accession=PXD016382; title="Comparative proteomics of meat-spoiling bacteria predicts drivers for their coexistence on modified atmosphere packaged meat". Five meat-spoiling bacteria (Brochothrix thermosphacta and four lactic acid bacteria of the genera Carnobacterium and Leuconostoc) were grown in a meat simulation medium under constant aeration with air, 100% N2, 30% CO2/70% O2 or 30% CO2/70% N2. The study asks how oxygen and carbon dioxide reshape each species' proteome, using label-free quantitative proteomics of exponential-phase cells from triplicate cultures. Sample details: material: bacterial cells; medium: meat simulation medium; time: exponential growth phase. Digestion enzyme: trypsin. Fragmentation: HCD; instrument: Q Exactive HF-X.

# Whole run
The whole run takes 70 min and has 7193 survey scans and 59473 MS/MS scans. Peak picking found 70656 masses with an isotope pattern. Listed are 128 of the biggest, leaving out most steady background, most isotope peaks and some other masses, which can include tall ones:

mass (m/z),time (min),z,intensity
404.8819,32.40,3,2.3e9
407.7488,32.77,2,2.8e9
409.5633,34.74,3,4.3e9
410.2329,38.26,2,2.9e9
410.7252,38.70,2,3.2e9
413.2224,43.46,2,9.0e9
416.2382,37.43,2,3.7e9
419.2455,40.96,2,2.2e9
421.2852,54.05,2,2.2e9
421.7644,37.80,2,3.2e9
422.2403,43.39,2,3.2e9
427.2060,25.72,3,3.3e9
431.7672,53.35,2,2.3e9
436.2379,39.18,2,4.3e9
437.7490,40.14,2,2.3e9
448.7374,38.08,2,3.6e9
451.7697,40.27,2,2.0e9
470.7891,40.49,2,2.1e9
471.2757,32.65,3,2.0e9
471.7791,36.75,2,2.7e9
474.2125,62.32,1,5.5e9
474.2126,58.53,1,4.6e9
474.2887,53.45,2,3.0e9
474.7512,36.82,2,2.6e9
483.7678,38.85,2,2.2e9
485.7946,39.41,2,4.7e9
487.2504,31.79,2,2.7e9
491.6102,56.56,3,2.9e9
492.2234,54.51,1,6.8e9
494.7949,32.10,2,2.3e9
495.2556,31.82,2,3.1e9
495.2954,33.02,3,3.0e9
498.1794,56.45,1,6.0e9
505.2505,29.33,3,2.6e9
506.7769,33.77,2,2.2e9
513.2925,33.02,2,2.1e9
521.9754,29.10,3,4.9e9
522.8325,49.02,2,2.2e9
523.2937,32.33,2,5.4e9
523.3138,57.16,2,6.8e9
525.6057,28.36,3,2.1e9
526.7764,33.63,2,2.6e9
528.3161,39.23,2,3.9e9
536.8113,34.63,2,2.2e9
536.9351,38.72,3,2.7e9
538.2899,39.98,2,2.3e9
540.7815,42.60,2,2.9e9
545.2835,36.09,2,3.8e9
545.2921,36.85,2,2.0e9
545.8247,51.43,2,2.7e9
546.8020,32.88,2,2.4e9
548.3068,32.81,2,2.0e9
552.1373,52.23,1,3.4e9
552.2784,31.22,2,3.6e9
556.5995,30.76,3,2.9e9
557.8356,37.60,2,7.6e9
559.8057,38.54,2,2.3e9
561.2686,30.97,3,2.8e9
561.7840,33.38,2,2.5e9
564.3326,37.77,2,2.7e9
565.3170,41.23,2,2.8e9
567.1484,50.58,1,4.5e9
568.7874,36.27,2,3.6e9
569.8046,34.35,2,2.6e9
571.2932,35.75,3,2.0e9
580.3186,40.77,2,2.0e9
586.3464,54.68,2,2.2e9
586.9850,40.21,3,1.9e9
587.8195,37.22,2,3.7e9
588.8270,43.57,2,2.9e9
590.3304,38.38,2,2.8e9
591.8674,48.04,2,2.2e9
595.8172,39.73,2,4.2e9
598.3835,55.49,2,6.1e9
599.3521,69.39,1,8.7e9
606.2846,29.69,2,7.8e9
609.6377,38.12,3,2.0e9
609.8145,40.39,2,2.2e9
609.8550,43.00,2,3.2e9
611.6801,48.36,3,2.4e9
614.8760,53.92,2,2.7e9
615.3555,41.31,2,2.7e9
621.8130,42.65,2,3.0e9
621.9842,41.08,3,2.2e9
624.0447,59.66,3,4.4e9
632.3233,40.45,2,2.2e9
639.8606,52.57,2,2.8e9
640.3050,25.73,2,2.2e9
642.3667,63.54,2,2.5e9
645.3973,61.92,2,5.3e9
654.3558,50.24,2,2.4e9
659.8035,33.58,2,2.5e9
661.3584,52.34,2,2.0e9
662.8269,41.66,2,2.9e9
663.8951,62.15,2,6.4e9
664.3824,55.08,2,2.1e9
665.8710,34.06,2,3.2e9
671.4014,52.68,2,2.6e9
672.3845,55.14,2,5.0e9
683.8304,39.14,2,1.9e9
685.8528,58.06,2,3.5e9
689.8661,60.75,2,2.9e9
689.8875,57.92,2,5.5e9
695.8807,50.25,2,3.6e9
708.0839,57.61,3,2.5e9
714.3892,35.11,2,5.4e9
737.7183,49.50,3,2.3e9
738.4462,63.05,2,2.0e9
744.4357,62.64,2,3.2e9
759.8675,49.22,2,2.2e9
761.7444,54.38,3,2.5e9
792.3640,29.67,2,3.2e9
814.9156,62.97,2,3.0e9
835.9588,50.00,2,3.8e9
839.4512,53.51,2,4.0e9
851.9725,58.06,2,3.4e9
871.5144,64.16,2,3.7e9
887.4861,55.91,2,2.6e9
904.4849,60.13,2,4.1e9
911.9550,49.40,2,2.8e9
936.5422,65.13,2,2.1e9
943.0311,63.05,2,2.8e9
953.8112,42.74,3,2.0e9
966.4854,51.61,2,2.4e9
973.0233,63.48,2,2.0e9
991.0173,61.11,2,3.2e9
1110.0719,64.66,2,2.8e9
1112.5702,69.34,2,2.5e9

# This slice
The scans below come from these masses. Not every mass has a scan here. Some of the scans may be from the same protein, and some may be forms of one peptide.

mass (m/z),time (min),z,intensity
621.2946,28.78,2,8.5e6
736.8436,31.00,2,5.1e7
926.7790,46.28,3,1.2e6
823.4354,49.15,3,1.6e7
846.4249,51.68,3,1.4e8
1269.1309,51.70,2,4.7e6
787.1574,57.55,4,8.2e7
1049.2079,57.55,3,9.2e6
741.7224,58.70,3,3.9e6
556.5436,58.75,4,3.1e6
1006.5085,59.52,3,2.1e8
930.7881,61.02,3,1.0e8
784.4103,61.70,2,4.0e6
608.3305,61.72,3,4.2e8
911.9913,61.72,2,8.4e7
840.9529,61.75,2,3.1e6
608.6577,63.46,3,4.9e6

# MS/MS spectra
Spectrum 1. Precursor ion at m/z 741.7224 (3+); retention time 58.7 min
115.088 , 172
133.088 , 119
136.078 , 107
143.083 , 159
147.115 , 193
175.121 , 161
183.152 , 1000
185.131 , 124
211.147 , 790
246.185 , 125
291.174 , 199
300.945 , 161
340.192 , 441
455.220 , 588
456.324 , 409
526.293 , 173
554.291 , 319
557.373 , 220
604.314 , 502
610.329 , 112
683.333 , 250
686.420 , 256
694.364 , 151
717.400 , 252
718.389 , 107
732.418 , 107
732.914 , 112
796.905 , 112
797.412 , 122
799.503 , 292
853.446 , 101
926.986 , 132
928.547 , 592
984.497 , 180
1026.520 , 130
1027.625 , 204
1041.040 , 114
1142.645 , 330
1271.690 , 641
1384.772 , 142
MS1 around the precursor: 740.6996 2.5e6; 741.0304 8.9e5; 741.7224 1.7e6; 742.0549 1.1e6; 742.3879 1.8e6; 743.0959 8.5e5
First choice: AALDFLNHSFYNLIGKEDR (confidence 99%)
Protein: Glucose-6-phosphate isomerase (pgi, A0A2R8A240)
Identified fragments: 604.314 -> y5, 717.400 -> y6, 984.497 -> y16++, 115.088 -> a2, 175.121 -> y1, 143.083 -> b2, 694.364 -> y17+++, 926.986 -> y15++, 797.412 -> y13++ 13C, 1041.040 -> y17++, 796.905 -> y13++, 136.078 -> Imm-Y, 853.446 -> y14++

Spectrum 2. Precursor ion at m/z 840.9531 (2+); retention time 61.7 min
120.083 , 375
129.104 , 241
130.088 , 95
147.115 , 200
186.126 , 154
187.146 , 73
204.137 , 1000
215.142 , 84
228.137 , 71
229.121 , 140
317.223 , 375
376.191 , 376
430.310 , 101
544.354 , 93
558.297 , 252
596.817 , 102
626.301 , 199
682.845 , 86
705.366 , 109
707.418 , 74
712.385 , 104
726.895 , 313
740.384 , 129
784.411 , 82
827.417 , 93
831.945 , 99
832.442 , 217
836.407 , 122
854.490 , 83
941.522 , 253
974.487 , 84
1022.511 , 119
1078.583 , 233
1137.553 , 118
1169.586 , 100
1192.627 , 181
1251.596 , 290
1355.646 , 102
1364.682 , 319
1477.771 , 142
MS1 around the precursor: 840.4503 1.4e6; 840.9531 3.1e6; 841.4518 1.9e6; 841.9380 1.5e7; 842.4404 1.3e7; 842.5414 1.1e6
First choice: LDFLNHSFYNLIGK (confidence 99%)
Protein: Glucose-6-phosphate isomerase (pgi, A0A2R8A240)
Identified fragments: 204.137 -> y2, 376.191 -> b3, 120.083 -> Imm-F, 317.223 -> y3, 1364.682 -> b11, 726.895 -> y12++, 1251.596 -> b10, 941.522 -> y8, 129.104 -> y1-H2O, 1078.583 -> y9, 832.442 -> precursor-NH3++, 147.115 -> y1, 626.301 -> b10++, 1192.627 -> y10, 186.126 -> y2-H2O, 1477.771 -> b12, 229.121 -> b2, 740.384 -> b6, 1137.553 -> b9, 712.385 -> a6, 596.817 -> y10++, 430.310 -> y4, 831.945 -> precursor-H2O++, 130.088 -> y1-NH3, 827.417 -> b7, 544.354 -> y5, 682.845 -> b11++, 974.487 -> b8, 854.490 -> y7, 784.411 -> y13++, 707.418 -> y6, 228.137 -> int. LN

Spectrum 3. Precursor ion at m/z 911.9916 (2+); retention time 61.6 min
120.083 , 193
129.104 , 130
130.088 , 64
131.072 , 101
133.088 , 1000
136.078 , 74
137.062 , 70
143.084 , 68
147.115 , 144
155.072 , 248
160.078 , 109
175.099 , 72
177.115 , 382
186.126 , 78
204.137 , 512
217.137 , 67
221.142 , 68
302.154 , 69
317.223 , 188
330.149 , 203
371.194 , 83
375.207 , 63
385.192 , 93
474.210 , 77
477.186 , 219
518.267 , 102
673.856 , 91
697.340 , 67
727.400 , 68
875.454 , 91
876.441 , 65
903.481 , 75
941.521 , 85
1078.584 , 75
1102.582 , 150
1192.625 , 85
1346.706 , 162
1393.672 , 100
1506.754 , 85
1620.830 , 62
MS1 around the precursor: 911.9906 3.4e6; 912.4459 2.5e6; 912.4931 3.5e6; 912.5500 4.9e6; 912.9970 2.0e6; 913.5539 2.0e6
Relative to scan 2, this peptide measures about 142.08 Da heavier. The two peak together, so the shorter may have broken off the longer in the ion source. Shared peaks include that scan's y1, y2, y3, y8, y9 and y10. Moved by the same mass, divided by the ion's charge: that scan's b2 to 371.194 (b4 here), b3 to 518.267 (b5 here), b10 to 1393.672 (b12 here), b10++ to 697.340 (b12++ here), b11 to 1506.754 (b13 here).
First choice: AALDFLNHSFYNLIGK (confidence 99%)
Protein: Glucose-6-phosphate isomerase (pgi, A0A2R8A240)
Identified fragments: 204.137 -> y2, 120.083 -> Imm-F, 317.223 -> y3, 147.115 -> y1, 129.104 -> y1-H2O, 518.267 -> b5, 1393.672 -> b12, 1192.625 -> y10, 1506.754 -> b13, 941.521 -> y8, 371.194 -> b4, 186.126 -> y2-H2O, 903.481 -> precursor-NH3++, 1078.584 -> y9, 136.078 -> Imm-Y, 143.084 -> b2, 697.340 -> b12++, 130.088 -> y1-NH3, 375.207 -> int. FLN

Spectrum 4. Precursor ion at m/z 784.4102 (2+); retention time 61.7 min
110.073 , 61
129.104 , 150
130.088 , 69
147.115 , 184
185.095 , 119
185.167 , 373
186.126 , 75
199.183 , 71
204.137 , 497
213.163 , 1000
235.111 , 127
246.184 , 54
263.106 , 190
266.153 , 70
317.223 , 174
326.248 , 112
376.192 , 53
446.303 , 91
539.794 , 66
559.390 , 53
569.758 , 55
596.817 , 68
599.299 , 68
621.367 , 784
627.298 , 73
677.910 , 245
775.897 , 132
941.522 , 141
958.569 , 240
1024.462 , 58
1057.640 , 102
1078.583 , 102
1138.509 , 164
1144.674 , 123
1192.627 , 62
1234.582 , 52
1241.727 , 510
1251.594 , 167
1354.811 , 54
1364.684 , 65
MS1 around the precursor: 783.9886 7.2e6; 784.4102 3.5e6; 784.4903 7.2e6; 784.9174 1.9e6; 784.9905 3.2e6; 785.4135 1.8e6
Compared with scan 2, this peptide measures about 113.09 Da lighter. Shared peaks include scan 2's y1, y2, y3, y8, y9, y10 and y10++. Shifted by that mass, divided by the ion's charge: scan 2's b3 to 263.106 (b2 here), b6 to 627.298 (b5 here), b9 to 1024.462 (b8 here), b10 to 1138.509 (b9 here), b10++ to 569.758 (b9++ here).
First choice: DFLNHSFYNLIGK (confidence 99%)
Protein: Glucose-6-phosphate isomerase (pgi, A0A2R8A240)
Identified fragments: 204.137 -> y2, 263.106 -> b2, 147.115 -> y1, 317.223 -> y3, 1251.594 -> b10, 1138.509 -> b9, 129.104 -> y1-H2O, 941.522 -> y8, 775.897 -> precursor-NH3++, 235.111 -> a2, 1078.583 -> y9, 186.126 -> y2-H2O, 627.298 -> b5, 130.088 -> y1-NH3, 596.817 -> y10++, 599.299 -> a5, 539.794 -> y9++, 1364.684 -> b11, 1192.627 -> y10, 110.073 -> Imm-H, 1024.462 -> b8, 569.758 -> b9++, 376.192 -> b3

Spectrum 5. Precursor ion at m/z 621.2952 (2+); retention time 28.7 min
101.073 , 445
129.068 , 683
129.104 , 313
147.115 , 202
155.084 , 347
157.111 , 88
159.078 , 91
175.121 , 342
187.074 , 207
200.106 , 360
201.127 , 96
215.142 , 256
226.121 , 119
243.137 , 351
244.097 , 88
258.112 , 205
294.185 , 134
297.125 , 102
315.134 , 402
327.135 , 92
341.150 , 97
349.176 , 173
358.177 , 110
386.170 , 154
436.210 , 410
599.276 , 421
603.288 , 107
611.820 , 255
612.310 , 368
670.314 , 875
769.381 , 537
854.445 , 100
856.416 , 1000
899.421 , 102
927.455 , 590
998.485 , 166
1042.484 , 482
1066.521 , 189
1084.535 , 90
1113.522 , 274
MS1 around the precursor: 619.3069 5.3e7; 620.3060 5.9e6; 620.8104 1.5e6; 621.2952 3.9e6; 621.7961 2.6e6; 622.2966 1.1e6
First choice: GAADASVAYSSDK (confidence 99%)
Protein: Glucose-6-phosphate isomerase (pgi, A0A2R8A240)
Identified fragments: 856.416 -> y8, 670.314 -> y6, 129.068 -> b2, 927.455 -> y9, 769.381 -> y7, 1042.484 -> y10, 101.073 -> a2, 599.276 -> y5, 436.210 -> y4, 315.134 -> b4, 200.106 -> b3, 129.104 -> y1-H2O, 1113.522 -> y11, 187.074 -> int. AD, 258.112 -> int. AAD, 147.115 -> y1, 349.176 -> y3, 386.170 -> b5, 358.177 -> a5, 297.125 -> b4-H2O, 159.078 -> int. AS

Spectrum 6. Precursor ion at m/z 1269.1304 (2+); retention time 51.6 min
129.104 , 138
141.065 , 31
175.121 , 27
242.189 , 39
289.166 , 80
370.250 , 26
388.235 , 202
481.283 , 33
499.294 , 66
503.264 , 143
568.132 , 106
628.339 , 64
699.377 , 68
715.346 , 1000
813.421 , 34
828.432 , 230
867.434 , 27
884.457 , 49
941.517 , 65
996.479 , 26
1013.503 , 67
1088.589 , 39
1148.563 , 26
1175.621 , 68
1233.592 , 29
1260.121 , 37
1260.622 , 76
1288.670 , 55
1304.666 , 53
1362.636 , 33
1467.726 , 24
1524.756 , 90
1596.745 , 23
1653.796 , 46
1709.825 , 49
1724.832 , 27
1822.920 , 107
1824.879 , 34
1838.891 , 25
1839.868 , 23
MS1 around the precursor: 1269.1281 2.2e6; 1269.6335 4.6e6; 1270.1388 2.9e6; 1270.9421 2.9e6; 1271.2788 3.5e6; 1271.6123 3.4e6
First choice: GALKEEANAEGYESFIIPDDVGGR (confidence 99%)
Protein: Glucose-6-phosphate isomerase (pgi, A0A2R8A240)
Identified fragments: 715.346 -> y7, 828.432 -> y8, 388.235 -> y4, 503.264 -> y5, 1822.920 -> b17, 1524.756 -> y14, 289.166 -> y3, 1260.622 -> precursor-NH3++, 699.377 -> b7, 1175.621 -> y11, 1013.503 -> b10, 499.294 -> b5, 941.517 -> y9, 628.339 -> b6, 1304.666 -> y12, 1709.825 -> b16, 884.457 -> b9, 1653.796 -> y15, 242.189 -> int. LK, 1088.589 -> y10, 1260.121 -> precursor-H2O++, 813.421 -> b8, 1362.636 -> b13, 481.283 -> b5-H2O, 1233.592 -> b12, 1724.832 -> y16, 867.434 -> b9-NH3, 175.121 -> y1, 996.479 -> b10-NH3, 1148.563 -> y21++, 370.250 -> b4, 1838.891 -> y17, 1467.726 -> y13, 1596.745 -> b15

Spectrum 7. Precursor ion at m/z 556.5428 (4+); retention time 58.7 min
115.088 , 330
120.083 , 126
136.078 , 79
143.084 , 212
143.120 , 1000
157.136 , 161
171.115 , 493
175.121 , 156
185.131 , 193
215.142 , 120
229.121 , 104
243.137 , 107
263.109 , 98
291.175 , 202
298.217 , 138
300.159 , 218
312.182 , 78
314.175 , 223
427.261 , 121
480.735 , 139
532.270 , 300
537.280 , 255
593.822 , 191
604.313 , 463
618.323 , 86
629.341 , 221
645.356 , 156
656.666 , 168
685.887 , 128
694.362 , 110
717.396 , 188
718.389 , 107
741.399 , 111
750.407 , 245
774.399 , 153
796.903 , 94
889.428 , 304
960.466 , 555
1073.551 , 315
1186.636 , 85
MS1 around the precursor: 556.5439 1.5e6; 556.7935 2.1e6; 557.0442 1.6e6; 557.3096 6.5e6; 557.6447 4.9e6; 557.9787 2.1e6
Same neutral mass as scan 1, in a different charge state and at about the same time. The peaks in common include scan 1's b2, y1, y5, y6, y13++ and y17+++.
First choice: AALDFLNHSFYNLIGKEDR (confidence 90%)
Protein: Glucose-6-phosphate isomerase (pgi, A0A2R8A240)
Identified fragments: 604.313 -> y5, 115.088 -> a2, 143.084 -> b2, 717.396 -> y6, 656.666 -> y16+++, 175.121 -> y1, 120.083 -> Imm-F, 694.362 -> y17+++, 796.903 -> y13++, 618.323 -> y15+++, 136.078 -> Imm-Y
Probable co-eluting peptide: AVELALLADELGYHR, charge 3, m/z 557.31; its peaks: 171.115 -> b2, 300.159 -> b3, 312.182 -> y2, 532.270 -> y4, 645.356 -> y5, 774.399 -> y6, 889.428 -> y7, 960.466 -> y8, 1073.551 -> y9, 1186.636 -> y10

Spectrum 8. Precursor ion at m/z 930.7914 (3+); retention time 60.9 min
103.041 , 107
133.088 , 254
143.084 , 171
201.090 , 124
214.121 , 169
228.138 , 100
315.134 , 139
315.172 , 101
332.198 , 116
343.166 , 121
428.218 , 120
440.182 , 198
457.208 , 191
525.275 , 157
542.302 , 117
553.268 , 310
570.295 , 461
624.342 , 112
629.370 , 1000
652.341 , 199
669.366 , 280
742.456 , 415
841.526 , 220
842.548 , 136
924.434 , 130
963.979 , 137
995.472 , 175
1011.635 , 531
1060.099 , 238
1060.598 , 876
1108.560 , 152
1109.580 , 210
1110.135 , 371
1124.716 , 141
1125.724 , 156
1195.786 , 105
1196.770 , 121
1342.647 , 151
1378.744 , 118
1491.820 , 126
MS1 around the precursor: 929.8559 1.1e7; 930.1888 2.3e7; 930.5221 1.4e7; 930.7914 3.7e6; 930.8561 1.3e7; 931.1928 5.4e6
First choice: GTGQGSDFLGWIDLPTAYDKEEFSR via the M+1 peak (confidence 55%)
Protein: Glucose-6-phosphate isomerase (pgi, A0A2R8A240), if the peptide is right
Identified fragments: 1342.647 -> y11, 963.979 -> y16++, 924.434 -> precursor-H2O+++

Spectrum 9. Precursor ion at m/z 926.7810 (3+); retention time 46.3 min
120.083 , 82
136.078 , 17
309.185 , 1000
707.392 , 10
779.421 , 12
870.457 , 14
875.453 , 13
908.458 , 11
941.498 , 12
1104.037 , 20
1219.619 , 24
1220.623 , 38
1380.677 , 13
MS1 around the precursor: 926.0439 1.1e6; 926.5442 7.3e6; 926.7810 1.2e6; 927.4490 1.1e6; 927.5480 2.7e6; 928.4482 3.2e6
First choice: GAADASVAYSSDKLEENEAYQYAAVR (confidence 60%)
Protein: Glucose-6-phosphate isomerase (pgi, A0A2R8A240), if the peptide is right
Identified fragments: 1104.037 -> y19++, 136.078 -> Imm-Y, 870.457 -> y7, 941.498 -> y8, 707.392 -> y6

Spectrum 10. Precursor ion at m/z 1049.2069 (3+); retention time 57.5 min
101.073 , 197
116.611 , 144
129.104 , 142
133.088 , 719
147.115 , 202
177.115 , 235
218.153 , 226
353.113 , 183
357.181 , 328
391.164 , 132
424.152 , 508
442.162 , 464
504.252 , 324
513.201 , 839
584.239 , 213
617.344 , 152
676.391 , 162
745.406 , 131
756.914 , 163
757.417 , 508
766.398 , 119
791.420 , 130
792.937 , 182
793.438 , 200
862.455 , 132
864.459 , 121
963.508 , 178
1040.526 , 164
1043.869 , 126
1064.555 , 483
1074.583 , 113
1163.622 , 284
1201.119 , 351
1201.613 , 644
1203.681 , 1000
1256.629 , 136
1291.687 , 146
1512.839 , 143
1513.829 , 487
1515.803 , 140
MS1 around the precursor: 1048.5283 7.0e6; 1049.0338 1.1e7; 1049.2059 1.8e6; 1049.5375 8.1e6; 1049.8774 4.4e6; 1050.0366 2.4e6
First choice: IDQFLQPHEVDYLQQQVTTADEMLRK (confidence 90%)
Protein: Glucose-6-phosphate isomerase (pgi, A0A2R8A240)
Identified fragments: 1201.613 -> y20++ 13C, 1064.555 -> y9, 1201.119 -> y20++, 357.181 -> b3, 504.252 -> b4, 1163.622 -> y10, 147.115 -> y1, 101.073 -> Imm-Q, 963.508 -> y8, 676.391 -> y5, 617.344 -> b5, 1291.687 -> y11, 129.104 -> y1-H2O, 1256.629 -> y21-NH3++, 391.164 -> int. DQF, 862.455 -> y7, 745.406 -> b6, 791.420 -> y6

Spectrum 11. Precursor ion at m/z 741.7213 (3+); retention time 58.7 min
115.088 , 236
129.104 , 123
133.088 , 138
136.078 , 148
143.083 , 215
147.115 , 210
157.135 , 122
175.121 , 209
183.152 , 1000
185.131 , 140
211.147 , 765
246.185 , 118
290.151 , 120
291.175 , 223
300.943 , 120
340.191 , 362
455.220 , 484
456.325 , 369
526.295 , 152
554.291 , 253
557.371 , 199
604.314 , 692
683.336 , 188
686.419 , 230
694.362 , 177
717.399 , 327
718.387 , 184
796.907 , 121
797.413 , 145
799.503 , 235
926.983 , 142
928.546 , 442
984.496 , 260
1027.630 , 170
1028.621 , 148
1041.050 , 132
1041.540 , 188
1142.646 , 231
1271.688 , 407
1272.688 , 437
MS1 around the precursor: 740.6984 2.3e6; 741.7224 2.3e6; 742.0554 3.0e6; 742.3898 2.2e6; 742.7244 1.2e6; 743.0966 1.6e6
Same neutral mass as scan 7, in a different charge state and at about the same time. The peaks in common include scan 7's b2, y1, y5, y6, y13++ and y17+++.
First choice: AALDFLNHSFYNLIGKEDR (confidence 99%)
Protein: Glucose-6-phosphate isomerase (pgi, A0A2R8A240)
Identified fragments: 604.314 -> y5, 717.399 -> y6, 984.496 -> y16++, 115.088 -> a2, 143.083 -> b2, 175.121 -> y1, 694.362 -> y17+++, 136.078 -> Imm-Y, 797.413 -> y13++ 13C, 926.983 -> y15++, 796.907 -> y13++, 290.151 -> y2

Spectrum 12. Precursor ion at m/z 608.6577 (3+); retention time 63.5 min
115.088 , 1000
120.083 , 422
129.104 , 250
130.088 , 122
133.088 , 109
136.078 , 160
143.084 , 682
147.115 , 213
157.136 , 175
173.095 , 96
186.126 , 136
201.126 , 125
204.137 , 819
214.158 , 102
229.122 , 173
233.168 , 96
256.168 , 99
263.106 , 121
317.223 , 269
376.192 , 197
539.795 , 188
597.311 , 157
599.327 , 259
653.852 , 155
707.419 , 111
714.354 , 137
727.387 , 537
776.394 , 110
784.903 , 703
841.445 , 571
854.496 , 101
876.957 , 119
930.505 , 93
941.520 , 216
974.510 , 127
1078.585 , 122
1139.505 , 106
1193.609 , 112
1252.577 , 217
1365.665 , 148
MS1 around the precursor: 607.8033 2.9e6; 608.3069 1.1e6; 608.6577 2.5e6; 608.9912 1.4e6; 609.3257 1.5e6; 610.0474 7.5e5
Compared with scan 3, this peptide measures about 0.98 Da heavier. The peaks in common include that scan's b2, y1, y2, y3, y8 and y9. Shifted by that mass: scan 3's y10 to 1193.609.
First choice: AALDFLN(+0.98)HSFYNLIGK (confidence 99%)
Protein: Glucose-6-phosphate isomerase (pgi, A0A2R8A240)
Identified fragments: 115.088 -> a2, 204.137 -> y2, 784.903 -> y13++, 143.084 -> b2, 841.445 -> y14++, 727.387 -> y12++, 120.083 -> Imm-F, 317.223 -> y3, 129.104 -> y1-H2O, 941.520 -> y8, 147.115 -> y1, 376.192 -> int. LDF, 539.795 -> y9++, 229.122 -> int. LD, 136.078 -> Imm-Y, 597.311 -> y10++, 653.852 -> y11++, 186.126 -> y2-H2O, 201.126 -> int. LD-CO, 1078.585 -> y9, 130.088 -> y1-NH3, 263.106 -> int. DF, 876.957 -> y15++, 1193.609 -> y10, 707.419 -> y6, 776.394 -> y13-NH3++, 854.496 -> y7, 256.168 -> b3

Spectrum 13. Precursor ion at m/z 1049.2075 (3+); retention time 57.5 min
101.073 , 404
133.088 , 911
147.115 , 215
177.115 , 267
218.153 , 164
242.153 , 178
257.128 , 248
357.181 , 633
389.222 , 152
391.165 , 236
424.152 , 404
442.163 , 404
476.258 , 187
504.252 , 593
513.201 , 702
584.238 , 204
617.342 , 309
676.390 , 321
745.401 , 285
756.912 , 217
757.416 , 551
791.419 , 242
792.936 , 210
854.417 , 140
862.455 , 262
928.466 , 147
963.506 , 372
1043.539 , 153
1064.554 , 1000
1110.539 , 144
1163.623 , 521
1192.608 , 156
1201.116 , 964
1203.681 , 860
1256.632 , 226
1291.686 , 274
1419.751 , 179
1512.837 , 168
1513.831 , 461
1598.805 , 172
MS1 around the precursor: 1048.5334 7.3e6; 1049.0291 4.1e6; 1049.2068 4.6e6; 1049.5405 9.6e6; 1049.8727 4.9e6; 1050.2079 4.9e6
The same precursor as scan 10 and at about the same time. The peaks in common include that scan's y5, y6, y7, y8, y9, y10, y11 and y20++.
First choice: IDQFLQPHEVDYLQQQVTTADEMLRK (confidence 99%)
Protein: Glucose-6-phosphate isomerase (pgi, A0A2R8A240)
Identified fragments: 1064.554 -> y9, 1201.116 -> y20++, 357.181 -> b3, 504.252 -> b4, 1163.623 -> y10, 101.073 -> Imm-Q, 963.506 -> y8, 676.390 -> y5, 617.342 -> b5, 745.401 -> b6, 1291.686 -> y11, 862.455 -> y7, 257.128 -> int. QQ, 791.419 -> y6, 391.165 -> int. DQF, 1256.632 -> y21-NH3++, 147.115 -> y1, 476.258 -> a4, 1419.751 -> y12, 242.153 -> int. LQ, 1598.805 -> b13, 1043.539 -> precursor-NH3+++, 389.222 -> int. QFL

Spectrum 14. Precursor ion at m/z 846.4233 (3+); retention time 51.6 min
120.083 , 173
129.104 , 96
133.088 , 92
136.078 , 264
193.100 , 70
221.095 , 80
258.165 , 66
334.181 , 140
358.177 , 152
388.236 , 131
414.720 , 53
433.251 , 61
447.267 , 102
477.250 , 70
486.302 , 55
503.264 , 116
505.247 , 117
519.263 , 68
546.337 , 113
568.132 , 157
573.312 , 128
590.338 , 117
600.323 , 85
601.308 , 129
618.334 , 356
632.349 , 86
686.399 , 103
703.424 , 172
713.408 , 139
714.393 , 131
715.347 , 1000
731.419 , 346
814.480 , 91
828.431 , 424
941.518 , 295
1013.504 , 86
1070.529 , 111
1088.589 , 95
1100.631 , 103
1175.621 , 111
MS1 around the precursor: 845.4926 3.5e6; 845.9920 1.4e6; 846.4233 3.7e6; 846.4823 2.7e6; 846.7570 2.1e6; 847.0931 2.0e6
The same neutral mass as scan 6, at another charge and at about the same time. Recurring here: scan 6's b10, y4, y5, y7, y8, y9, y10 and y11.
First choice: GALKEEANAEGYESFIIPDDVGGR (confidence 90%)
Protein: Glucose-6-phosphate isomerase (pgi, A0A2R8A240)
Identified fragments: 715.347 -> y7, 828.431 -> y8, 941.518 -> y9, 136.078 -> Imm-Y, 120.083 -> Imm-F, 358.177 -> y7++, 388.236 -> y4, 503.264 -> y5, 1070.529 -> b11, 1175.621 -> y11, 1088.589 -> y10, 1013.504 -> b10, 221.095 -> int. GY, 193.100 -> int. GY-CO, 414.720 -> y8++

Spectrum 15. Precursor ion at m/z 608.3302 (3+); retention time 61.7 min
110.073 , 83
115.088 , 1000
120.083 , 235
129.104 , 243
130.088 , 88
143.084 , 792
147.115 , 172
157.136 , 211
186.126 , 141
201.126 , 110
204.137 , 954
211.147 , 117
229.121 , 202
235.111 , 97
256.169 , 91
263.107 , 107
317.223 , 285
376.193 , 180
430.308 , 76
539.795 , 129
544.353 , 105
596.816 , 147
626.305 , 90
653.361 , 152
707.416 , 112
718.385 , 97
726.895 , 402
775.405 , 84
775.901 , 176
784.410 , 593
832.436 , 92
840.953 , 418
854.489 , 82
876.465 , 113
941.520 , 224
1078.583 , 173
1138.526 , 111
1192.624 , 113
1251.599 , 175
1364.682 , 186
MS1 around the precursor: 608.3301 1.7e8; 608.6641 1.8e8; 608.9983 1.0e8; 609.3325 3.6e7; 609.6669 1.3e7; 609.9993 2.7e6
The same neutral mass as scan 3, at another charge and at about the same time. Shared peaks include that scan's b2, y1, y2, y3, y8, y9 and y10.
First choice: AALDFLNHSFYNLIGK (confidence 99%)
Protein: Glucose-6-phosphate isomerase (pgi, A0A2R8A240)
Identified fragments: 115.088 -> a2, 204.137 -> y2, 143.084 -> b2, 784.410 -> y13++, 840.953 -> y14++, 726.895 -> y12++, 317.223 -> y3, 129.104 -> y1-H2O, 120.083 -> Imm-F, 941.520 -> y8, 229.121 -> int. LD, 376.193 -> int. LDF, 775.901 -> y13-NH3++, 1078.583 -> y9, 147.115 -> y1, 653.361 -> y11++, 596.816 -> y10++, 186.126 -> y2-H2O, 539.795 -> y9++, 1192.624 -> y10, 876.465 -> y15++, 707.416 -> y6, 201.126 -> int. LD-CO, 263.107 -> int. DF, 544.353 -> y5, 718.385 -> y12-NH3++, 235.111 -> int. SF, 832.436 -> y14-NH3++, 256.169 -> b3, 130.088 -> y1-NH3, 775.405 -> y13-H2O++, 110.073 -> Imm-H, 854.489 -> y7, 430.308 -> y4

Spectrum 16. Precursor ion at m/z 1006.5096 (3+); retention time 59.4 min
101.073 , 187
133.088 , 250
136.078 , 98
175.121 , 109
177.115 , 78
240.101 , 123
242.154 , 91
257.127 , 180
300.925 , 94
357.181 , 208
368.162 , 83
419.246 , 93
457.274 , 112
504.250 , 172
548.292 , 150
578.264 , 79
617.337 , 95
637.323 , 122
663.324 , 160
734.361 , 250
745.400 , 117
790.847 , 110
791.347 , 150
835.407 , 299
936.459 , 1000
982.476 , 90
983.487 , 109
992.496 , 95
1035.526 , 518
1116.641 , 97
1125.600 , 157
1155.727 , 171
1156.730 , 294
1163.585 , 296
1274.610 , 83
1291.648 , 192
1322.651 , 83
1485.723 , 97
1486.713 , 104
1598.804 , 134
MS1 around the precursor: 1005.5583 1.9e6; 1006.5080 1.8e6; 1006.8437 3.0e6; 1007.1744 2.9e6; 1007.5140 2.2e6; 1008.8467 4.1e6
Relative to scan 10, the neutral mass is about 128.09 Da lighter. Shared peaks include scan 10's b3, b4, b5 and b6. Shifted by that mass: that scan's y5 to 548.292 (y4 here), y6 to 663.324 (y5 here), y7 to 734.361 (y6 here), y8 to 835.407 (y7 here), y9 to 936.459 (y8 here).
First choice: IDQFLQPHEVDYLQQQVTTADEMLR (confidence 99%)
Protein: Glucose-6-phosphate isomerase (pgi, A0A2R8A240)
Identified fragments: 936.459 -> y8, 1035.526 -> y9, 835.407 -> y7, 1163.585 -> y10, 734.361 -> y6, 357.181 -> b3, 1291.648 -> y11, 101.073 -> Imm-Q, 257.127 -> int. QQ, 504.250 -> b4, 663.324 -> y5, 548.292 -> y4, 1598.804 -> b13, 637.323 -> y11-H2O++, 745.400 -> b6, 175.121 -> y1, 983.487 -> b16-NH3++, 136.078 -> Imm-Y, 1485.723 -> b12, 617.337 -> b5, 419.246 -> y3, 242.154 -> int. LQ, 1274.610 -> y11-NH3, 1322.651 -> b11, 578.264 -> int. PHEVD

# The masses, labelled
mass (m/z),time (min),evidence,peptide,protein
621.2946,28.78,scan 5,GAADASVAYSSDK,pgi
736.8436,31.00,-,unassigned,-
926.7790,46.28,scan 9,GAADASVAYSSDKLEENEAYQYAAVR (uncertain),"pgi, if the peptide is right"
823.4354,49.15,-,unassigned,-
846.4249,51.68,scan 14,GALKEEANAEGYESFIIPDDVGGR,pgi
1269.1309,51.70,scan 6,GALKEEANAEGYESFIIPDDVGGR,pgi
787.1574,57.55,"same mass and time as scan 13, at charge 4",IDQFLQPHEVDYLQQQVTTADEMLRK,pgi
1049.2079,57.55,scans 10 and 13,IDQFLQPHEVDYLQQQVTTADEMLRK,pgi
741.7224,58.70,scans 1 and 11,AALDFLNHSFYNLIGKEDR,pgi
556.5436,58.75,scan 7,AALDFLNHSFYNLIGKEDR,pgi
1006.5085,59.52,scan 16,IDQFLQPHEVDYLQQQVTTADEMLR,pgi
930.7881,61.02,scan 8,GTGQGSDFLGWIDLPTAYDKEEFSR via the M+1 peak (uncertain),"pgi, if the peptide is right"
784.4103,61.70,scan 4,DFLNHSFYNLIGK,pgi
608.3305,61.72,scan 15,AALDFLNHSFYNLIGK,pgi
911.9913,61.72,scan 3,AALDFLNHSFYNLIGK,pgi
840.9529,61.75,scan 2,LDFLNHSFYNLIGK,pgi
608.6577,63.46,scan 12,AALDFLN(+0.98)HSFYNLIGK,pgi

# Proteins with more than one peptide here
- Scans 1, 2, 3, 4, 5, 6, 7, 10, 11, 12, 13, 14, 15 and 16: 8 peptides of Glucose-6-phosphate isomerase (pgi, A0A2R8A240). These scans cover residues 11-36, 90-108, 184-207 and 232-244 of its 448 residues. Scans 8 and 9 may belong here too.